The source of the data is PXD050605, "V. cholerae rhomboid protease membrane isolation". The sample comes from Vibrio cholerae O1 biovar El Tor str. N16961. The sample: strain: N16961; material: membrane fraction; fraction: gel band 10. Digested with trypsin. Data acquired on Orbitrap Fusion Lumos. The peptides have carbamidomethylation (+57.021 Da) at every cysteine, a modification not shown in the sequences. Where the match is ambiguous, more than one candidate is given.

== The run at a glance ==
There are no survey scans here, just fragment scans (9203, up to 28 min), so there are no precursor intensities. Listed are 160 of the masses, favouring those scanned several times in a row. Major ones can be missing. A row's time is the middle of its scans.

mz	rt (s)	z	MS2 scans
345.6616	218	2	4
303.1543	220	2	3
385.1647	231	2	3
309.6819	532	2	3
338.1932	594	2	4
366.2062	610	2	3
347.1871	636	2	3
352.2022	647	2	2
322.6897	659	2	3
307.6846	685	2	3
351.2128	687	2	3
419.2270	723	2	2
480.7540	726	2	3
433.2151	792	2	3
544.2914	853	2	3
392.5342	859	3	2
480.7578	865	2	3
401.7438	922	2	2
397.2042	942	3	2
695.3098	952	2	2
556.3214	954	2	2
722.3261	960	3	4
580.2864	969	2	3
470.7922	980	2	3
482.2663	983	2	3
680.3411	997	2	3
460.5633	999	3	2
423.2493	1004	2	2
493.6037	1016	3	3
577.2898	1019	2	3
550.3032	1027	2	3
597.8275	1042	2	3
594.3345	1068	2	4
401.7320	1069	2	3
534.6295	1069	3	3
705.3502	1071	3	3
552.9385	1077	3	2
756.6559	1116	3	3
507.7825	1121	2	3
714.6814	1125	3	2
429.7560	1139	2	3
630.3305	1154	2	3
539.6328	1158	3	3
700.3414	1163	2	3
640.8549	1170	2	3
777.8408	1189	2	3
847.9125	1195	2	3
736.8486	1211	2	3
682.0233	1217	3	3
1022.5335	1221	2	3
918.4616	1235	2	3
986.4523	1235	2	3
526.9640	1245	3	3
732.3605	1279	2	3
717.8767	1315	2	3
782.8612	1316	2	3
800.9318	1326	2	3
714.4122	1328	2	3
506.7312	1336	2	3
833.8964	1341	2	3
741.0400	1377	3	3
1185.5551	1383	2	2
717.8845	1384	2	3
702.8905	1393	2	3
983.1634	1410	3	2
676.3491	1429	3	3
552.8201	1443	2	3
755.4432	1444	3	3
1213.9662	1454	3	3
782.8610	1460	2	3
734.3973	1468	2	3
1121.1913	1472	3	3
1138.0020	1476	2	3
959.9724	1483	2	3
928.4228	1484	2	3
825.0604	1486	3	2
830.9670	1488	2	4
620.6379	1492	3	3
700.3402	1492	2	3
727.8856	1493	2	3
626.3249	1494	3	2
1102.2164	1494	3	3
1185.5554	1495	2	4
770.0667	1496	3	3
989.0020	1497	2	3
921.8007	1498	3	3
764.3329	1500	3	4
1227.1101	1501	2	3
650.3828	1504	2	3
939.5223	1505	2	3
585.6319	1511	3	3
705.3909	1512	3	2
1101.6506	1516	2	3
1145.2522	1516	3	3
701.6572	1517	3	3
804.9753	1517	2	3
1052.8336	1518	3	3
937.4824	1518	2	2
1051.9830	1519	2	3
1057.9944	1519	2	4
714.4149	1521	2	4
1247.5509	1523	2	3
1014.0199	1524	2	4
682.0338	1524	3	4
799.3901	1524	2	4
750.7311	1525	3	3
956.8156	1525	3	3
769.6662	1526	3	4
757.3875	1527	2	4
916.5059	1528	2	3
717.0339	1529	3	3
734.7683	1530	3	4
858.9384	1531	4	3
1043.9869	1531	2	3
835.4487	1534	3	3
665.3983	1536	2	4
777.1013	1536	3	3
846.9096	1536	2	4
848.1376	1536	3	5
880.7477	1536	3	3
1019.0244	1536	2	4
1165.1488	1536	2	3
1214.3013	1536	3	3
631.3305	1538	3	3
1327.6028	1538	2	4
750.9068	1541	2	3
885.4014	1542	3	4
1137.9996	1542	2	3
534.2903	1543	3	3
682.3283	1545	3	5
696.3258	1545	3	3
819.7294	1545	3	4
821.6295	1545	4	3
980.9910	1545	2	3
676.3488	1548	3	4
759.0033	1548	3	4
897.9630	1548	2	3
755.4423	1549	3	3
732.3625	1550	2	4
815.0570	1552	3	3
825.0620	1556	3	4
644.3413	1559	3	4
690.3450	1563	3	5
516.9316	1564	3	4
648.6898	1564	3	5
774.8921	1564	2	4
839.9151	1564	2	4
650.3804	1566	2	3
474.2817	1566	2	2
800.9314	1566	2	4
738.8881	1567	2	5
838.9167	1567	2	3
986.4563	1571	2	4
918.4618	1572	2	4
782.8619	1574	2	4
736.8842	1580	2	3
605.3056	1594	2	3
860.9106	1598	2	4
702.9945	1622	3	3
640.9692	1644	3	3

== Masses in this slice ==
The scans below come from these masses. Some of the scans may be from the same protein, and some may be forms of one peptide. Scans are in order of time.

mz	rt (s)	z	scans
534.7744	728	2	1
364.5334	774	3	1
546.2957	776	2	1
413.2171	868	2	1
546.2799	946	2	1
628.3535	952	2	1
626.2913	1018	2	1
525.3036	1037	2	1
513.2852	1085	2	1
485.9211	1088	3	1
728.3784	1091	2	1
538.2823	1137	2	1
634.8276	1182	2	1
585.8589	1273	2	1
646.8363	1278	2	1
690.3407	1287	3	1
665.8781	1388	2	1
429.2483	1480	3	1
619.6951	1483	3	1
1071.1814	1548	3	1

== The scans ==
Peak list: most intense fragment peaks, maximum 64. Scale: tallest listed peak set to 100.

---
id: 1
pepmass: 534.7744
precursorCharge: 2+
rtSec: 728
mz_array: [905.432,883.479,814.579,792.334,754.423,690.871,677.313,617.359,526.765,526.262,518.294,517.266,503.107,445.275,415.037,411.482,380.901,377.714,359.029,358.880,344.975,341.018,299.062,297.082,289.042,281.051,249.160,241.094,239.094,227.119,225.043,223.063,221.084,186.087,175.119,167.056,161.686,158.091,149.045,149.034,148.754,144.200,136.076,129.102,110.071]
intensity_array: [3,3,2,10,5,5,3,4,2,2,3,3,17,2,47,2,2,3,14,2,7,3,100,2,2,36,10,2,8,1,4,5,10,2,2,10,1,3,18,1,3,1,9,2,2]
Leading candidate: NAEHVETIR
ID confidence: good
Protein: L-aspartate oxidase (nadB, Q9KPA4)
Ion assignments: {"110.07": "H immonium", "158.09": "a2", "175.12": "y1", "186.09": "b2", "377.71": "y6²⁺", "518.29": "y4", "526.26": "precursor-NH3²⁺", "526.77": "precursor-NH3²⁺ isotope", "617.36": "y5", "754.42": "y6"}

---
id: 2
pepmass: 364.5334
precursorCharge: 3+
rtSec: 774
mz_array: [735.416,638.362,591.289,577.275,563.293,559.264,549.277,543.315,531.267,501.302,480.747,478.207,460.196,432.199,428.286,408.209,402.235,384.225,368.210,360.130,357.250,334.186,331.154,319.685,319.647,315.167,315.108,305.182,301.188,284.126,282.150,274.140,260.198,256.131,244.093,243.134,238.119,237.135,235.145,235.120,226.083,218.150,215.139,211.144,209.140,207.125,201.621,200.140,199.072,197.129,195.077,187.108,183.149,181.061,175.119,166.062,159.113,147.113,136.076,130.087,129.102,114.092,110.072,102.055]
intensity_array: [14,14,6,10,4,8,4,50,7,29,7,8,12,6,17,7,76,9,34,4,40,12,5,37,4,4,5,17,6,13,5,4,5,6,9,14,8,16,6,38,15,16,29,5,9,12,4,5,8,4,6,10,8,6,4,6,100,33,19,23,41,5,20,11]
Leading candidate: LENPHVPSAK
ID confidence: firm
Protein: Uncharacterized protein (VC_A0478, Q9KMA0)
Ion assignments: {"102.06": "E immonium", "110.07": "H immonium", "129.10": "y1-H2O", "130.09": "y1-NH3", "147.11": "y1", "200.14": "y2-H2O", "201.62": "y4²⁺", "215.14": "a2", "218.15": "y2", "238.12": "internal PSA-H2O", "243.13": "b2", "256.13": "internal PSA", "305.18": "y3", "319.69": "y6²⁺", "334.19": "internal PHV", "368.21": "y7²⁺", "384.23": "y4-H2O", "402.24": "y4", "478.21": "internal ENPH", "480.75": "y9-H2O²⁺", "501.30": "y5", "563.29": "a5", "591.29": "b5", "638.36": "y6", "735.42": "y7"}

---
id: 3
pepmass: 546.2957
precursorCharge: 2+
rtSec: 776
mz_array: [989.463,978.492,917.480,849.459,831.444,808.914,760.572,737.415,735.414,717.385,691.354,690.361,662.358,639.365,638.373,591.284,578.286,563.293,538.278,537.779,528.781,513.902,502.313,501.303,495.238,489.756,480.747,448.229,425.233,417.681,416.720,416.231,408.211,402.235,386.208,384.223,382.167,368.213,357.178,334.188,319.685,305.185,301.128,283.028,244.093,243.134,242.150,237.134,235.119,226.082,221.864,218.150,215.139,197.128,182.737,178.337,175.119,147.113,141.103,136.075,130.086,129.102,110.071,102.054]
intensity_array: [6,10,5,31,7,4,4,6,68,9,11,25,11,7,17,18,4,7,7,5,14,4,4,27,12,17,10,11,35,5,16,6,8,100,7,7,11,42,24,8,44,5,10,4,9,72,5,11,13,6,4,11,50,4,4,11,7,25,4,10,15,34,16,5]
Same neutral mass as scan 2, at another charge and at about the same time. Recurring here: that scan's y1, y2, y3, y4, y5, y6²⁺, y7 and y7²⁺.
Leading candidate: LENPHVPSAK
ID confidence: firm
Protein: Uncharacterized protein (VC_A0478, Q9KMA0)
Ion assignments: {"102.05": "E immonium", "110.07": "H immonium", "129.10": "y1-H2O", "130.09": "y1-NH3", "147.11": "y1", "197.13": "internal VP", "215.14": "a2", "218.15": "y2", "226.08": "internal EN-H2O", "235.12": "internal PH", "237.13": "internal HV", "242.15": "y5-H2O²⁺", "243.13": "b2", "244.09": "internal EN", "305.19": "y3", "319.69": "y6²⁺", "334.19": "internal PHV", "357.18": "b3", "368.21": "y7²⁺", "384.22": "y4-H2O", "402.24": "y4", "416.23": "y8-H2O²⁺", "416.72": "y8-NH3²⁺", "425.23": "y8²⁺", "448.23": "internal NPHV", "480.75": "y9-H2O²⁺", "489.76": "y9²⁺", "501.30": "y5", "537.78": "precursor-NH3²⁺", "563.29": "a5", "591.28": "b5", "662.36": "a6", "690.36": "b6", "735.41": "y7", "831.44": "y8-H2O", "849.46": "y8", "978.49": "y9"}

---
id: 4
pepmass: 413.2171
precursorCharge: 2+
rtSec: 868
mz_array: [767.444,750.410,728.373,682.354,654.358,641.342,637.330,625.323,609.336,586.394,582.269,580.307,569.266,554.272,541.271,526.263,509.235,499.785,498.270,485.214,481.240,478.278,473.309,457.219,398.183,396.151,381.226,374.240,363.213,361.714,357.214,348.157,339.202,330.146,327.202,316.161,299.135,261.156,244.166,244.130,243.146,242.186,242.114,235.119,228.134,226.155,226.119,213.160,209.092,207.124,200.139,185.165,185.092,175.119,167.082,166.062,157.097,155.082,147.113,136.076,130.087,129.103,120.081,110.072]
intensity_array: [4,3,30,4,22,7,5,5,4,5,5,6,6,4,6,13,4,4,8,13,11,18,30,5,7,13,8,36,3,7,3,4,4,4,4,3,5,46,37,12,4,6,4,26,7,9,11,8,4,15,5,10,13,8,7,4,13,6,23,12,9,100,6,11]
Leading candidate: unidentified

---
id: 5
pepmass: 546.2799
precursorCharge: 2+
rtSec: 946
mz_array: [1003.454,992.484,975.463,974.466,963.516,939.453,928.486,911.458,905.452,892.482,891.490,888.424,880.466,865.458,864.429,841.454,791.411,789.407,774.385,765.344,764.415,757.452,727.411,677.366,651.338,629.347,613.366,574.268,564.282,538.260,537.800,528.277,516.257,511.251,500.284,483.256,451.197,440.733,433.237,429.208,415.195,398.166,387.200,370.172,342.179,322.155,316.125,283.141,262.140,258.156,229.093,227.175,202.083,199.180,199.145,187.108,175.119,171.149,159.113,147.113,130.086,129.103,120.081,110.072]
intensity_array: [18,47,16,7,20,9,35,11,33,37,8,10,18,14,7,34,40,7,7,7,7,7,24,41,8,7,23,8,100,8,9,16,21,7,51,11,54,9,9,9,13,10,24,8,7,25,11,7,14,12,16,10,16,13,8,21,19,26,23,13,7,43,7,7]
Leading candidate: VSNNLLEM[+15.9949]R
ID confidence: tentative
Could also be: VSNNLIEM[+15.9949]R (tentative)
Leucine and isoleucine cannot be told apart here.
Protein: L-aspartate oxidase (nadB, Q9KPA4)
Ion assignments (first sequence): {"159.11": "a2", "175.12": "y1", "187.11": "b2", "199.18": "internal LL-CO", "202.08": "internal SN", "227.18": "internal LL", "229.09": "internal NN", "258.16": "y2-CH4SO", "283.14": "b3-H2O", "316.13": "internal SNN", "322.16": "y2", "342.18": "internal NNL", "387.20": "y6-H2O²⁺", "398.17": "b4-NH3", "415.20": "b4", "429.21": "internal SNNL", "451.20": "y3", "500.28": "a5", "511.25": "b5-NH3", "528.28": "b5", "564.28": "y4", "613.37": "y5-CH4SO", "677.37": "y5", "727.41": "y6-CH4SO", "774.39": "y6-NH3", "791.41": "y6", "841.45": "y7-CH4SO", "888.42": "y7-NH3", "905.45": "y7", "928.49": "y8-CH4SO", "974.47": "y8-H2O", "975.46": "y8-NH3", "992.48": "y8"}
Likely also present: KAQILFEDK/2 at m/z 546.31, with y1 147.11, y2 262.14, y5 651.34, y6 764.42, y7 892.48, y8 963.52

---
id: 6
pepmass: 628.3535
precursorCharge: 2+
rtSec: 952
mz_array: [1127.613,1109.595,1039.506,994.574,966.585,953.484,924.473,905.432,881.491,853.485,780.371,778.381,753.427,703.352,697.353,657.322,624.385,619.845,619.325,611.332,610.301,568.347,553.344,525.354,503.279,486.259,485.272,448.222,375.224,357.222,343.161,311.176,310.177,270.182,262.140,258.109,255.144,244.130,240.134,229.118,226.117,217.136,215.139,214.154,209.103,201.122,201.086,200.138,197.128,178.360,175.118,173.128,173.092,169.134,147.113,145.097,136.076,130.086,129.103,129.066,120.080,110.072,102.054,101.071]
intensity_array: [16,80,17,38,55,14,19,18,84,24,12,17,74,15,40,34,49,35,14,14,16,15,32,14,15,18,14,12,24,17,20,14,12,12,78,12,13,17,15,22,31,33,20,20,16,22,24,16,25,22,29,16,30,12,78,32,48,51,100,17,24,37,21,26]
Leading candidate: RLSPVAEQLDK
ID confidence: firm
Protein: Cytosol aminopeptidase (pepA, P0C6E1)
Ion assignments: {"101.07": "Q immonium", "102.05": "E immonium", "129.10": "y1-H2O", "130.09": "y1-NH3", "147.11": "y1", "244.13": "y2-H2O", "262.14": "y2", "357.22": "b3", "375.22": "y3", "485.27": "y4-H2O", "486.26": "y4-NH3", "503.28": "y4", "525.35": "a5", "553.34": "b5", "619.85": "precursor-NH3²⁺", "624.39": "b6", "703.35": "y6", "753.43": "b7", "853.49": "a8", "881.49": "b8", "994.57": "b9", "1109.60": "b10"}

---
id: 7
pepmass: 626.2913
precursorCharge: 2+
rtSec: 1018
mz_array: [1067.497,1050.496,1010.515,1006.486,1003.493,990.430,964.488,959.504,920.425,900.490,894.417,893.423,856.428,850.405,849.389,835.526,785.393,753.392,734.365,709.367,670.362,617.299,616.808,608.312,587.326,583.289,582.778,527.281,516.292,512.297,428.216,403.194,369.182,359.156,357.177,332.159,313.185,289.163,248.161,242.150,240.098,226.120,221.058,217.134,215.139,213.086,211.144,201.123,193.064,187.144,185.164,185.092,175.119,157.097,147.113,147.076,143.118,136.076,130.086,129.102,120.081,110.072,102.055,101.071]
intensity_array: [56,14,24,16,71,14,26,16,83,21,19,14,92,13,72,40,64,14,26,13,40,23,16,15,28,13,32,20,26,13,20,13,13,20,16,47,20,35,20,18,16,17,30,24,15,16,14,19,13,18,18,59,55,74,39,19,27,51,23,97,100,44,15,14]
Leading candidate: SPFADM[+15.9949]ANIGGR
ID confidence: firm
Protein: Cytosol aminopeptidase (pepA, P0C6E1)
Ion assignments: {"120.08": "F immonium", "157.10": "a2", "175.12": "y1", "185.09": "b2", "289.16": "y3", "332.16": "b3", "403.19": "b4", "516.29": "y5", "582.78": "y11²⁺", "587.33": "y6", "670.36": "y7-CH4SO", "734.37": "y7", "785.39": "y8-CH4SO", "849.39": "y8", "856.43": "y9-CH4SO", "920.43": "y9", "1003.49": "y10-CH4SO", "1067.50": "y10"}

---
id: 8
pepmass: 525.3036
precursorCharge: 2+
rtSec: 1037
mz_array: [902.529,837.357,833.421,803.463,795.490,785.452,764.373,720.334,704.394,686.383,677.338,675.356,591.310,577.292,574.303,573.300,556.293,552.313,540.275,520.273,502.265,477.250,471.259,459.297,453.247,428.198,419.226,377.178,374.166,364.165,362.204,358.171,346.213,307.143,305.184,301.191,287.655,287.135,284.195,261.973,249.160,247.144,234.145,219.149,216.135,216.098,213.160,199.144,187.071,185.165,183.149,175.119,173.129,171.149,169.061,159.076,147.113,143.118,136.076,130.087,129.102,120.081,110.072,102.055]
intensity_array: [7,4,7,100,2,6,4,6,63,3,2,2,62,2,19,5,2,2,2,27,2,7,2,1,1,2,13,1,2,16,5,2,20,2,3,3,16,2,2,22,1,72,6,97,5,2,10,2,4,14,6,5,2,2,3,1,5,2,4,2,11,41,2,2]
Leading candidate: FVVLATGGASK
ID confidence: firm
Protein: L-aspartate oxidase (nadB, Q9KPA4)
Ion assignments: {"120.08": "F immonium", "129.10": "y1-H2O", "130.09": "y1-NH3", "147.11": "y1", "159.08": "internal TG", "171.15": "internal VV-CO", "185.17": "internal VL-CO", "199.14": "internal VV", "213.16": "internal VL", "216.10": "internal TGG", "216.14": "y2-H2O", "219.15": "a2", "234.15": "y2", "247.14": "b2", "284.20": "internal VLA", "287.14": "internal ATGG", "305.18": "y3", "346.21": "b3", "362.20": "y4", "419.23": "y5", "459.30": "b4", "502.27": "y6-H2O", "520.27": "y6", "573.30": "y7-H2O", "591.31": "y7", "686.38": "y8-H2O", "704.39": "y8", "785.45": "y9-H2O", "803.46": "y9", "902.53": "y10"}

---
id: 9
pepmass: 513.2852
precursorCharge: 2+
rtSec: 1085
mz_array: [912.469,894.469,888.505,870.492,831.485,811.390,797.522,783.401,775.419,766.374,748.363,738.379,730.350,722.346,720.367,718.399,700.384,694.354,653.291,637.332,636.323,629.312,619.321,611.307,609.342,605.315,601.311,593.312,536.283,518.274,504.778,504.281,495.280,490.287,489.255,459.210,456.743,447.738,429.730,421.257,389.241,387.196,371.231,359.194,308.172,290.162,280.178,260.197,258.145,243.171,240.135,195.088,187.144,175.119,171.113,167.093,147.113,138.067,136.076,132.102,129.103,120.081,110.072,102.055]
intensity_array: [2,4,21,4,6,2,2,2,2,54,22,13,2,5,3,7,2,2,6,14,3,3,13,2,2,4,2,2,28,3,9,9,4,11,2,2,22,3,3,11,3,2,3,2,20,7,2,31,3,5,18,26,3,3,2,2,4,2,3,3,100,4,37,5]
Leading candidate: HGILDTEKL
ID confidence: firm
Protein: Transcriptional regulator, LuxR family (VC_1213, Q9KSP3)
Ion assignments: {"102.06": "E immonium", "110.07": "H immonium", "132.10": "y1", "167.09": "a2", "171.11": "internal GI", "195.09": "b2", "240.14": "internal EK-H2O", "243.17": "y2-NH3", "258.15": "internal EK", "260.20": "y2", "280.18": "a3", "290.16": "b3-H2O", "308.17": "b3", "359.19": "internal TEK", "371.23": "y3-H2O", "389.24": "y3", "421.26": "b4", "447.74": "b8²⁺", "459.21": "internal LDTE", "490.29": "y4", "504.28": "precursor-H2O²⁺", "504.78": "precursor-NH3²⁺", "518.27": "b5-H2O", "536.28": "b5", "605.32": "y5", "619.32": "b6-H2O", "637.33": "b6", "700.38": "y6-H2O", "718.40": "y6", "738.38": "a7", "748.36": "b7-H2O", "766.37": "b7", "831.49": "y7", "870.49": "y8-H2O", "888.51": "y8", "894.47": "b8"}

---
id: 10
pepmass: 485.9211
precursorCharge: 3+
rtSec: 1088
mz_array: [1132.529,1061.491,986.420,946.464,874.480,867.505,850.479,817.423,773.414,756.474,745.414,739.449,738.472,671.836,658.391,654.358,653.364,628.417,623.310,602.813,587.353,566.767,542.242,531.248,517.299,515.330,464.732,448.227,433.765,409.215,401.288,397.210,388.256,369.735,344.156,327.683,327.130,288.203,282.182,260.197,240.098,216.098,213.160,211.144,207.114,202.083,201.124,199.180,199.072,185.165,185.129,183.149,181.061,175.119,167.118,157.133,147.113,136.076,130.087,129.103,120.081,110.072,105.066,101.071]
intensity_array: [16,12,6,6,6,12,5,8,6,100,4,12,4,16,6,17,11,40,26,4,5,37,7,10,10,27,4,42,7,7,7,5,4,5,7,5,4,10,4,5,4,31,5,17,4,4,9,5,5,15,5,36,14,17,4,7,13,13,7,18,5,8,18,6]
Leading candidate: LPLADEYHEQLK
ID confidence: firm
Protein: Cytosol aminopeptidase (pepA, P0C6E1)
Ion assignments: {"101.07": "Q immonium", "110.07": "H immonium", "129.10": "y1-H2O", "130.09": "y1-NH3", "136.08": "Y immonium", "147.11": "y1", "183.15": "a2", "211.14": "b2", "260.20": "y2", "282.18": "internal PLA", "327.68": "y5²⁺", "388.26": "y3", "397.21": "internal PLAD", "409.22": "y6²⁺", "448.23": "y11³⁺", "464.73": "y7-H2O²⁺", "517.30": "y4", "531.25": "y8²⁺", "566.77": "y9²⁺", "623.31": "y10²⁺", "654.36": "y5", "671.84": "y11²⁺", "817.42": "y6", "946.46": "y7", "1061.49": "y8", "1132.53": "y9"}
Likely also present: SQQLNLLR/2 at m/z 486.29, with y1 175.12, b2 216.10, y2 288.20, b3 344.16, y3 401.29, y4 515.33, y5 628.42, y6 756.47

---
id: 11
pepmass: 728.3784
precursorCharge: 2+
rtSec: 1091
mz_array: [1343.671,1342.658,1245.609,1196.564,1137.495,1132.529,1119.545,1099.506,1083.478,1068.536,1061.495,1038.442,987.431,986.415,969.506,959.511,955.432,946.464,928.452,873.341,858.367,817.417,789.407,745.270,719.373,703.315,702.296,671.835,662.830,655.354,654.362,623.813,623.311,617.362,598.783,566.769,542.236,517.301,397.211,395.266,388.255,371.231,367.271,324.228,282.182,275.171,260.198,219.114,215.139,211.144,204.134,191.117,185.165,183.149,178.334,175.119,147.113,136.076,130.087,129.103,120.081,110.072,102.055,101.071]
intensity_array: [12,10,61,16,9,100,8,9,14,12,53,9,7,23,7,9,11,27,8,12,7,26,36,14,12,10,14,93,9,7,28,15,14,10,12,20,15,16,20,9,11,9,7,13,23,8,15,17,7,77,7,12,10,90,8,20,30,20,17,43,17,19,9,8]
Same neutral mass as scan 10, at another charge and at about the same time. Recurring here: that scan's y5, y6, y7, y8, y9, y9²⁺, y10²⁺ and y11²⁺.
Leading candidate: LPLADEYHEQLK
ID confidence: firm
Protein: Cytosol aminopeptidase (pepA, P0C6E1)
Ion assignments: {"101.07": "Q immonium", "102.06": "E immonium", "110.07": "H immonium", "129.10": "y1-H2O", "130.09": "y1-NH3", "136.08": "Y immonium", "147.11": "y1", "183.15": "a2", "211.14": "b2", "260.20": "y2", "282.18": "internal PLA", "324.23": "b3", "367.27": "a4", "371.23": "y3-NH3", "388.26": "y3", "395.27": "b4", "397.21": "internal PLAD", "517.30": "y4", "566.77": "y9²⁺", "598.78": "b10²⁺", "623.31": "y10²⁺", "623.81": "y10²⁺ isotope", "654.36": "y5", "662.83": "y11-H2O²⁺", "671.84": "y11²⁺", "719.37": "precursor-H2O²⁺", "817.42": "y6", "928.45": "y7-H2O", "946.46": "y7", "1061.50": "y8", "1132.53": "y9", "1196.56": "b10", "1245.61": "y10", "1342.66": "y11", "1343.67": "y11 isotope"}

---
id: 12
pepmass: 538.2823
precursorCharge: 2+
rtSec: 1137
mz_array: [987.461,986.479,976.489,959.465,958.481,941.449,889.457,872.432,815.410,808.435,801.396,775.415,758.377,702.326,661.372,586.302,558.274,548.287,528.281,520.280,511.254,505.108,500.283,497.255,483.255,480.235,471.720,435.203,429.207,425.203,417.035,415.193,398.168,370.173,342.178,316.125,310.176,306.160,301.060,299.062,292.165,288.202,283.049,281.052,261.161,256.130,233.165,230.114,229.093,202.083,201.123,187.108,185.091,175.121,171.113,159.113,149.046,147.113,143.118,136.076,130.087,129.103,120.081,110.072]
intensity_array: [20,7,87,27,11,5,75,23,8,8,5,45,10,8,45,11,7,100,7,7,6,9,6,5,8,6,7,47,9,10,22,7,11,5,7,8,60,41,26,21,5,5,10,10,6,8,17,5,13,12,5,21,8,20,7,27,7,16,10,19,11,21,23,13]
Leading candidate: VSNNLLEMR
ID confidence: tentative
Could also be: VSNNLIEMR (tentative)
Leucine and isoleucine cannot be told apart here.
Protein: L-aspartate oxidase (nadB, Q9KPA4)
Ion assignments (first sequence): {"159.11": "a2", "175.12": "y1", "187.11": "b2", "202.08": "internal SN", "229.09": "internal NN", "306.16": "y2", "316.13": "internal SNN", "342.18": "internal NNL", "398.17": "b4-NH3", "415.19": "b4", "429.21": "internal SNNL", "435.20": "y3", "480.24": "y8-NH3²⁺", "500.28": "a5", "511.25": "b5-NH3", "528.28": "b5", "548.29": "y4", "661.37": "y5", "775.42": "y6", "872.43": "y7-NH3", "889.46": "y7", "958.48": "y8-H2O", "959.47": "y8-NH3", "976.49": "y8"}

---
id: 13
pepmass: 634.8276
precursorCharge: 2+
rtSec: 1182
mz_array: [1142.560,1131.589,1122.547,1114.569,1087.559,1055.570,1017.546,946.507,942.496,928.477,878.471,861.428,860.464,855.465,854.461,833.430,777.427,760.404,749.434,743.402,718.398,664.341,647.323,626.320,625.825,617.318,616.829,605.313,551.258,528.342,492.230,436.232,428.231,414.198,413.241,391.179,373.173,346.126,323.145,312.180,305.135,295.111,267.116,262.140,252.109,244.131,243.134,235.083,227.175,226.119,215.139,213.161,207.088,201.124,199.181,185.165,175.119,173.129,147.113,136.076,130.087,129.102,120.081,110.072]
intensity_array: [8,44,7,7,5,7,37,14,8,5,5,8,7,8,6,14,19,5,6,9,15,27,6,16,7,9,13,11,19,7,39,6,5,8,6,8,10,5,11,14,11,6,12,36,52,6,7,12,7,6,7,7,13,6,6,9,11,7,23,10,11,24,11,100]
Leading candidate: HNALDLITEDK
ID confidence: firm
Protein: L-aspartate oxidase (nadB, Q9KPA4)
Ion assignments: {"110.07": "H immonium", "129.10": "y1-H2O", "130.09": "y1-NH3", "147.11": "y1", "199.18": "internal LI-CO", "215.14": "internal IT", "227.18": "internal LI", "235.08": "b2-NH3", "244.13": "y2-H2O", "252.11": "b2", "262.14": "y2", "305.14": "b3-H2O", "323.15": "b3", "346.13": "internal TED", "373.17": "y3-H2O", "391.18": "y3", "413.24": "internal ALDL", "414.20": "internal NALD", "436.23": "b4", "492.23": "y4", "551.26": "b5", "605.31": "y5", "625.83": "precursor-H2O²⁺", "626.32": "precursor-NH3²⁺", "647.32": "b6-NH3", "664.34": "b6", "718.40": "y6", "749.43": "a7", "760.40": "b7-NH3", "777.43": "b7", "833.43": "y7", "860.46": "b8-H2O", "878.47": "b8", "946.51": "y8", "1017.55": "y9", "1114.57": "y10-NH3", "1122.55": "b10", "1131.59": "y10"}

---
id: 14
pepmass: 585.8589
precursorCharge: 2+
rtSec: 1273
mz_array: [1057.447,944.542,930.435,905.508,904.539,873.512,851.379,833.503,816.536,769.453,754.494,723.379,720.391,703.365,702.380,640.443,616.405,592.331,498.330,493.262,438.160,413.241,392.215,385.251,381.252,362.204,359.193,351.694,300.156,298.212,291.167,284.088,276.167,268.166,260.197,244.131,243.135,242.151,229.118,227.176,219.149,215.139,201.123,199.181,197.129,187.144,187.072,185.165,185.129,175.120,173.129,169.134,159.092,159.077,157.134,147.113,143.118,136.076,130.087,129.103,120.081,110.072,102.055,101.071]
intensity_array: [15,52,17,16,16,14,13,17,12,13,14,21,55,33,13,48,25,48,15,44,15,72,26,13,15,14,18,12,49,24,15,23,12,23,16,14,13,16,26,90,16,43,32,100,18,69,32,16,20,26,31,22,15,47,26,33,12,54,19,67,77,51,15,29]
Leading candidate: LLAADIVITNK
ID confidence: good
Protein: 2-hydroxyacid dehydrogenase family protein (VC_2504, Q9KP72)
Ion assignments: {"129.10": "y1-H2O", "130.09": "y1-NH3", "147.11": "y1", "199.18": "a2", "227.18": "b2", "244.13": "y2-NH3", "298.21": "b3", "362.20": "y3", "873.51": "y8", "944.54": "y9"}
Likely also present: TLETDGYAAIQVTTGSK/3 at m/z 585.63, with b2 215.14, y3 291.17, y4 392.22, y5 493.26, y6 592.33, y7 720.39, b8 851.38

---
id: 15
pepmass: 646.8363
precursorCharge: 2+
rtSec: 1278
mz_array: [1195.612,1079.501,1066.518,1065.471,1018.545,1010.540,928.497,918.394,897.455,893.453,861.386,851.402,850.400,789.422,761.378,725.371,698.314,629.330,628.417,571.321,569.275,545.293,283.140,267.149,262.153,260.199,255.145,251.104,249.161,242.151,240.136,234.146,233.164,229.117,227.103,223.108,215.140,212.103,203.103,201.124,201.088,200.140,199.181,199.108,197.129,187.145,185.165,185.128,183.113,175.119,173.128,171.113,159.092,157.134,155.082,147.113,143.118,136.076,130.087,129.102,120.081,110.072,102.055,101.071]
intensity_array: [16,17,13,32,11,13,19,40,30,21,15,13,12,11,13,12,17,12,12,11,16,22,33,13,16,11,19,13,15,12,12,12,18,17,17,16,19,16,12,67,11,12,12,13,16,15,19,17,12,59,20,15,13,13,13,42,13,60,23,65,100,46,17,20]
Leading candidate: PGGAITAACFLSK
ID confidence: firm
Protein: Cytosol aminopeptidase (pepA, P0C6E1)
Ion assignments: {"120.08": "F immonium", "129.10": "y1-H2O", "130.09": "y1-NH3", "147.11": "y1", "155.08": "b2", "212.10": "b3", "234.15": "y2", "242.15": "internal GAI", "255.15": "a4", "283.14": "b4", "725.37": "y6", "897.46": "y8", "1010.54": "y9", "1195.61": "y12"}

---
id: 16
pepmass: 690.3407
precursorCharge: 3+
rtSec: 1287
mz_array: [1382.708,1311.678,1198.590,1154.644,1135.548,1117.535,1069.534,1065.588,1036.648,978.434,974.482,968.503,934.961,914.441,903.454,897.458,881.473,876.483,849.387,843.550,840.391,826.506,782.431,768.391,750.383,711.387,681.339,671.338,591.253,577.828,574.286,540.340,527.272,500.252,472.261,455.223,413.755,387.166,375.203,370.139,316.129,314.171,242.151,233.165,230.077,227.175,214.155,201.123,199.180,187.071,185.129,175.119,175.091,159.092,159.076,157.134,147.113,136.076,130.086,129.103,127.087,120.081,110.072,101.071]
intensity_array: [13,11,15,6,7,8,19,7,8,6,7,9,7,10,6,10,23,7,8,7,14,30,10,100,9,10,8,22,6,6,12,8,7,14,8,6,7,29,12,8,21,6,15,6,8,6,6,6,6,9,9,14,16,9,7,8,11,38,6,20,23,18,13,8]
Leading candidate: IQLLQQETHEYYSNFR
ID confidence: good
Protein: L-aspartate oxidase (nadB, Q9KPA4)
Ion assignments: {"101.07": "Q immonium", "110.07": "H immonium", "120.08": "F immonium", "136.08": "Y immonium", "175.12": "y1", "214.16": "a2", "242.15": "b2", "849.39": "y6", "914.44": "y14²⁺", "978.43": "y7"}

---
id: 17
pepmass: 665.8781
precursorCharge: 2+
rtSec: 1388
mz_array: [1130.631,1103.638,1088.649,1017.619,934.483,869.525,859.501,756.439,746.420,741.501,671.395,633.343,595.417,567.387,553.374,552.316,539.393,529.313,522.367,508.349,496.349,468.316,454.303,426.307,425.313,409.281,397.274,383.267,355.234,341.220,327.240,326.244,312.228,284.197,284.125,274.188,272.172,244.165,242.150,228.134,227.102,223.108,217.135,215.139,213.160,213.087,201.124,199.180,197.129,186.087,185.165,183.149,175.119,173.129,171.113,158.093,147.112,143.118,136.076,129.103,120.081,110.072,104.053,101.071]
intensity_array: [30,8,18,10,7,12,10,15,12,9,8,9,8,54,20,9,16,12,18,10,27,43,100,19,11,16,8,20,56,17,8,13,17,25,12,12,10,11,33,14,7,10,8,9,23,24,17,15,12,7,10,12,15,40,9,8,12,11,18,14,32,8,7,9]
Leading candidate: SIGGFLNLSGIPR
ID confidence: firm
Protein: PNPLA domain-containing protein (VC_0603, Q9KUB9)
Ion assignments: {"120.08": "F immonium", "158.09": "y1-NH3", "173.13": "a2", "175.12": "y1", "201.12": "b2", "272.17": "y2", "529.31": "y5", "756.44": "y7", "869.53": "y8", "1130.63": "y11"}

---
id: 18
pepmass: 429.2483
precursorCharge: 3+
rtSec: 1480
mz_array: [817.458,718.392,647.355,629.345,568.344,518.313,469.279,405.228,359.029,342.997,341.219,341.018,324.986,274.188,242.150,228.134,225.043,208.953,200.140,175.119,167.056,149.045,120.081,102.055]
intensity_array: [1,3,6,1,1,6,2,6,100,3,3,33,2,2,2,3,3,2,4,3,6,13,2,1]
Leading candidate: NLLQVAELMVR
ID confidence: firm
Protein: L-aspartate oxidase (nadB, Q9KPA4)
Ion assignments: {"102.06": "E immonium", "175.12": "y1", "200.14": "a2", "228.13": "b2", "274.19": "y2", "341.22": "b3", "405.23": "y3", "469.28": "b4", "518.31": "y4", "568.34": "b5", "629.35": "y5-H2O", "647.36": "y5", "718.39": "y6", "817.46": "y7"}

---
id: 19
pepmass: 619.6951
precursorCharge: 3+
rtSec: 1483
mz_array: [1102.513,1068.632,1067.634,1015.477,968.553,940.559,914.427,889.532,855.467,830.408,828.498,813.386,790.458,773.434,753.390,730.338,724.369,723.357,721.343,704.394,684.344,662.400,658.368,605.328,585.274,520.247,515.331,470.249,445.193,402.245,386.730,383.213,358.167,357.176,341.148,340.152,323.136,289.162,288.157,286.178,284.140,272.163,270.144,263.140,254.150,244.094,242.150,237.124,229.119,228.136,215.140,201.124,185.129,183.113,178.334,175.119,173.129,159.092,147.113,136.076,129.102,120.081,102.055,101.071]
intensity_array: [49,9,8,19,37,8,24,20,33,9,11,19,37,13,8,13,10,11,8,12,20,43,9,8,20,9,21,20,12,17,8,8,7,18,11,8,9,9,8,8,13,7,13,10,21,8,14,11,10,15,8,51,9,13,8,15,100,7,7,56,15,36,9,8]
Leading candidate: GSTGRPVSLLVQFLLNR
ID confidence: firm
Protein: Cytosol aminopeptidase (pepA, P0C6E1)
Ion assignments: {"101.07": "Q immonium", "120.08": "F immonium", "175.12": "y1", "289.16": "y2", "402.25": "y3", "515.33": "y4", "662.40": "y5", "724.37": "b8-H2O", "773.43": "y6-NH3", "790.46": "y6", "855.47": "b9", "889.53": "y7", "940.56": "a10", "968.55": "b10"}
Likely also present: SLSIEDISTTEVDGHTR/3 at m/z 620.64, with b2 201.12, b3 288.16, y4 470.25, y5 585.27, y6 684.34, y7 813.39, y8 914.43, y9 1015.48, y10 1102.51

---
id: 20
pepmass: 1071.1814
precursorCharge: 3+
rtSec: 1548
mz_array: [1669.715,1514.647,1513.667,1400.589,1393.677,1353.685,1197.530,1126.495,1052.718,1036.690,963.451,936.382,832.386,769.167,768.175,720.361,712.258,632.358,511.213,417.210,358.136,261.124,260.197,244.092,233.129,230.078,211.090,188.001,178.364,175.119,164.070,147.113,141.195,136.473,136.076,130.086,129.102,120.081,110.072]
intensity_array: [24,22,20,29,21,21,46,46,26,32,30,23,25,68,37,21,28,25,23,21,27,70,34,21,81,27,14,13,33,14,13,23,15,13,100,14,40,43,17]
Leading candidate: unidentified

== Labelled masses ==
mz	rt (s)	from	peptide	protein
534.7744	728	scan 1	NAEHVETIR	nadB
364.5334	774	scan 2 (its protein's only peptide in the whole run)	LENPHVPSAK	Uncharacterized protein (Q9KMA0) (rests on one peptide)
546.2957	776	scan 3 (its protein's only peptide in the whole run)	LENPHVPSAK	Uncharacterized protein (Q9KMA0) (rests on one peptide)
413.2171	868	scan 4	unlabelled	-
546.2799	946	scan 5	VSNNLLEM[+15.9949]R (I or L uncertain)	nadB
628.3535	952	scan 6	RLSPVAEQLDK	pepA
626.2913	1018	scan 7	SPFADM[+15.9949]ANIGGR	pepA
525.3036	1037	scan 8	FVVLATGGASK	nadB
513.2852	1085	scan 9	HGILDTEKL	Transcriptional regulator, LuxR family (Q9KSP3)
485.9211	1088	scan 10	LPLADEYHEQLK	pepA
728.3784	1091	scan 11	LPLADEYHEQLK	pepA
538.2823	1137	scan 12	VSNNLLEMR (I or L uncertain)	nadB
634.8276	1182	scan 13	HNALDLITEDK	nadB
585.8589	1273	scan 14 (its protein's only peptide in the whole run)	LLAADIVITNK	2-hydroxyacid dehydrogenase family protein (Q9KP72) (rests on one peptide)
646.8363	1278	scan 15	PGGAITAACFLSK	pepA
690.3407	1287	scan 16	IQLLQQETHEYYSNFR	nadB
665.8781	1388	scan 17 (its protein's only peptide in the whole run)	SIGGFLNLSGIPR	PNPLA domain-containing protein (Q9KUB9) (rests on one peptide)
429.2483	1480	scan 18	NLLQVAELMVR	nadB
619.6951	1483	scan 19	GSTGRPVSLLVQFLLNR	pepA
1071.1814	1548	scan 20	unlabelled	-

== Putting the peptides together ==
- Scans 1, 5, 8, 12, 13, 16 and 18: 6 peptides of L-aspartate oxidase (nadB, Q9KPA4). These scans cover residues 161-171, 188-196, 199-209 and 467-502 of its 535 residues.
- Scans 6, 7, 10, 11, 15 and 19: 5 peptides of Cytosol aminopeptidase (pepA, P0C6E1). These scans cover residues 27-37, 419-455 and 479-495 of its 503 residues.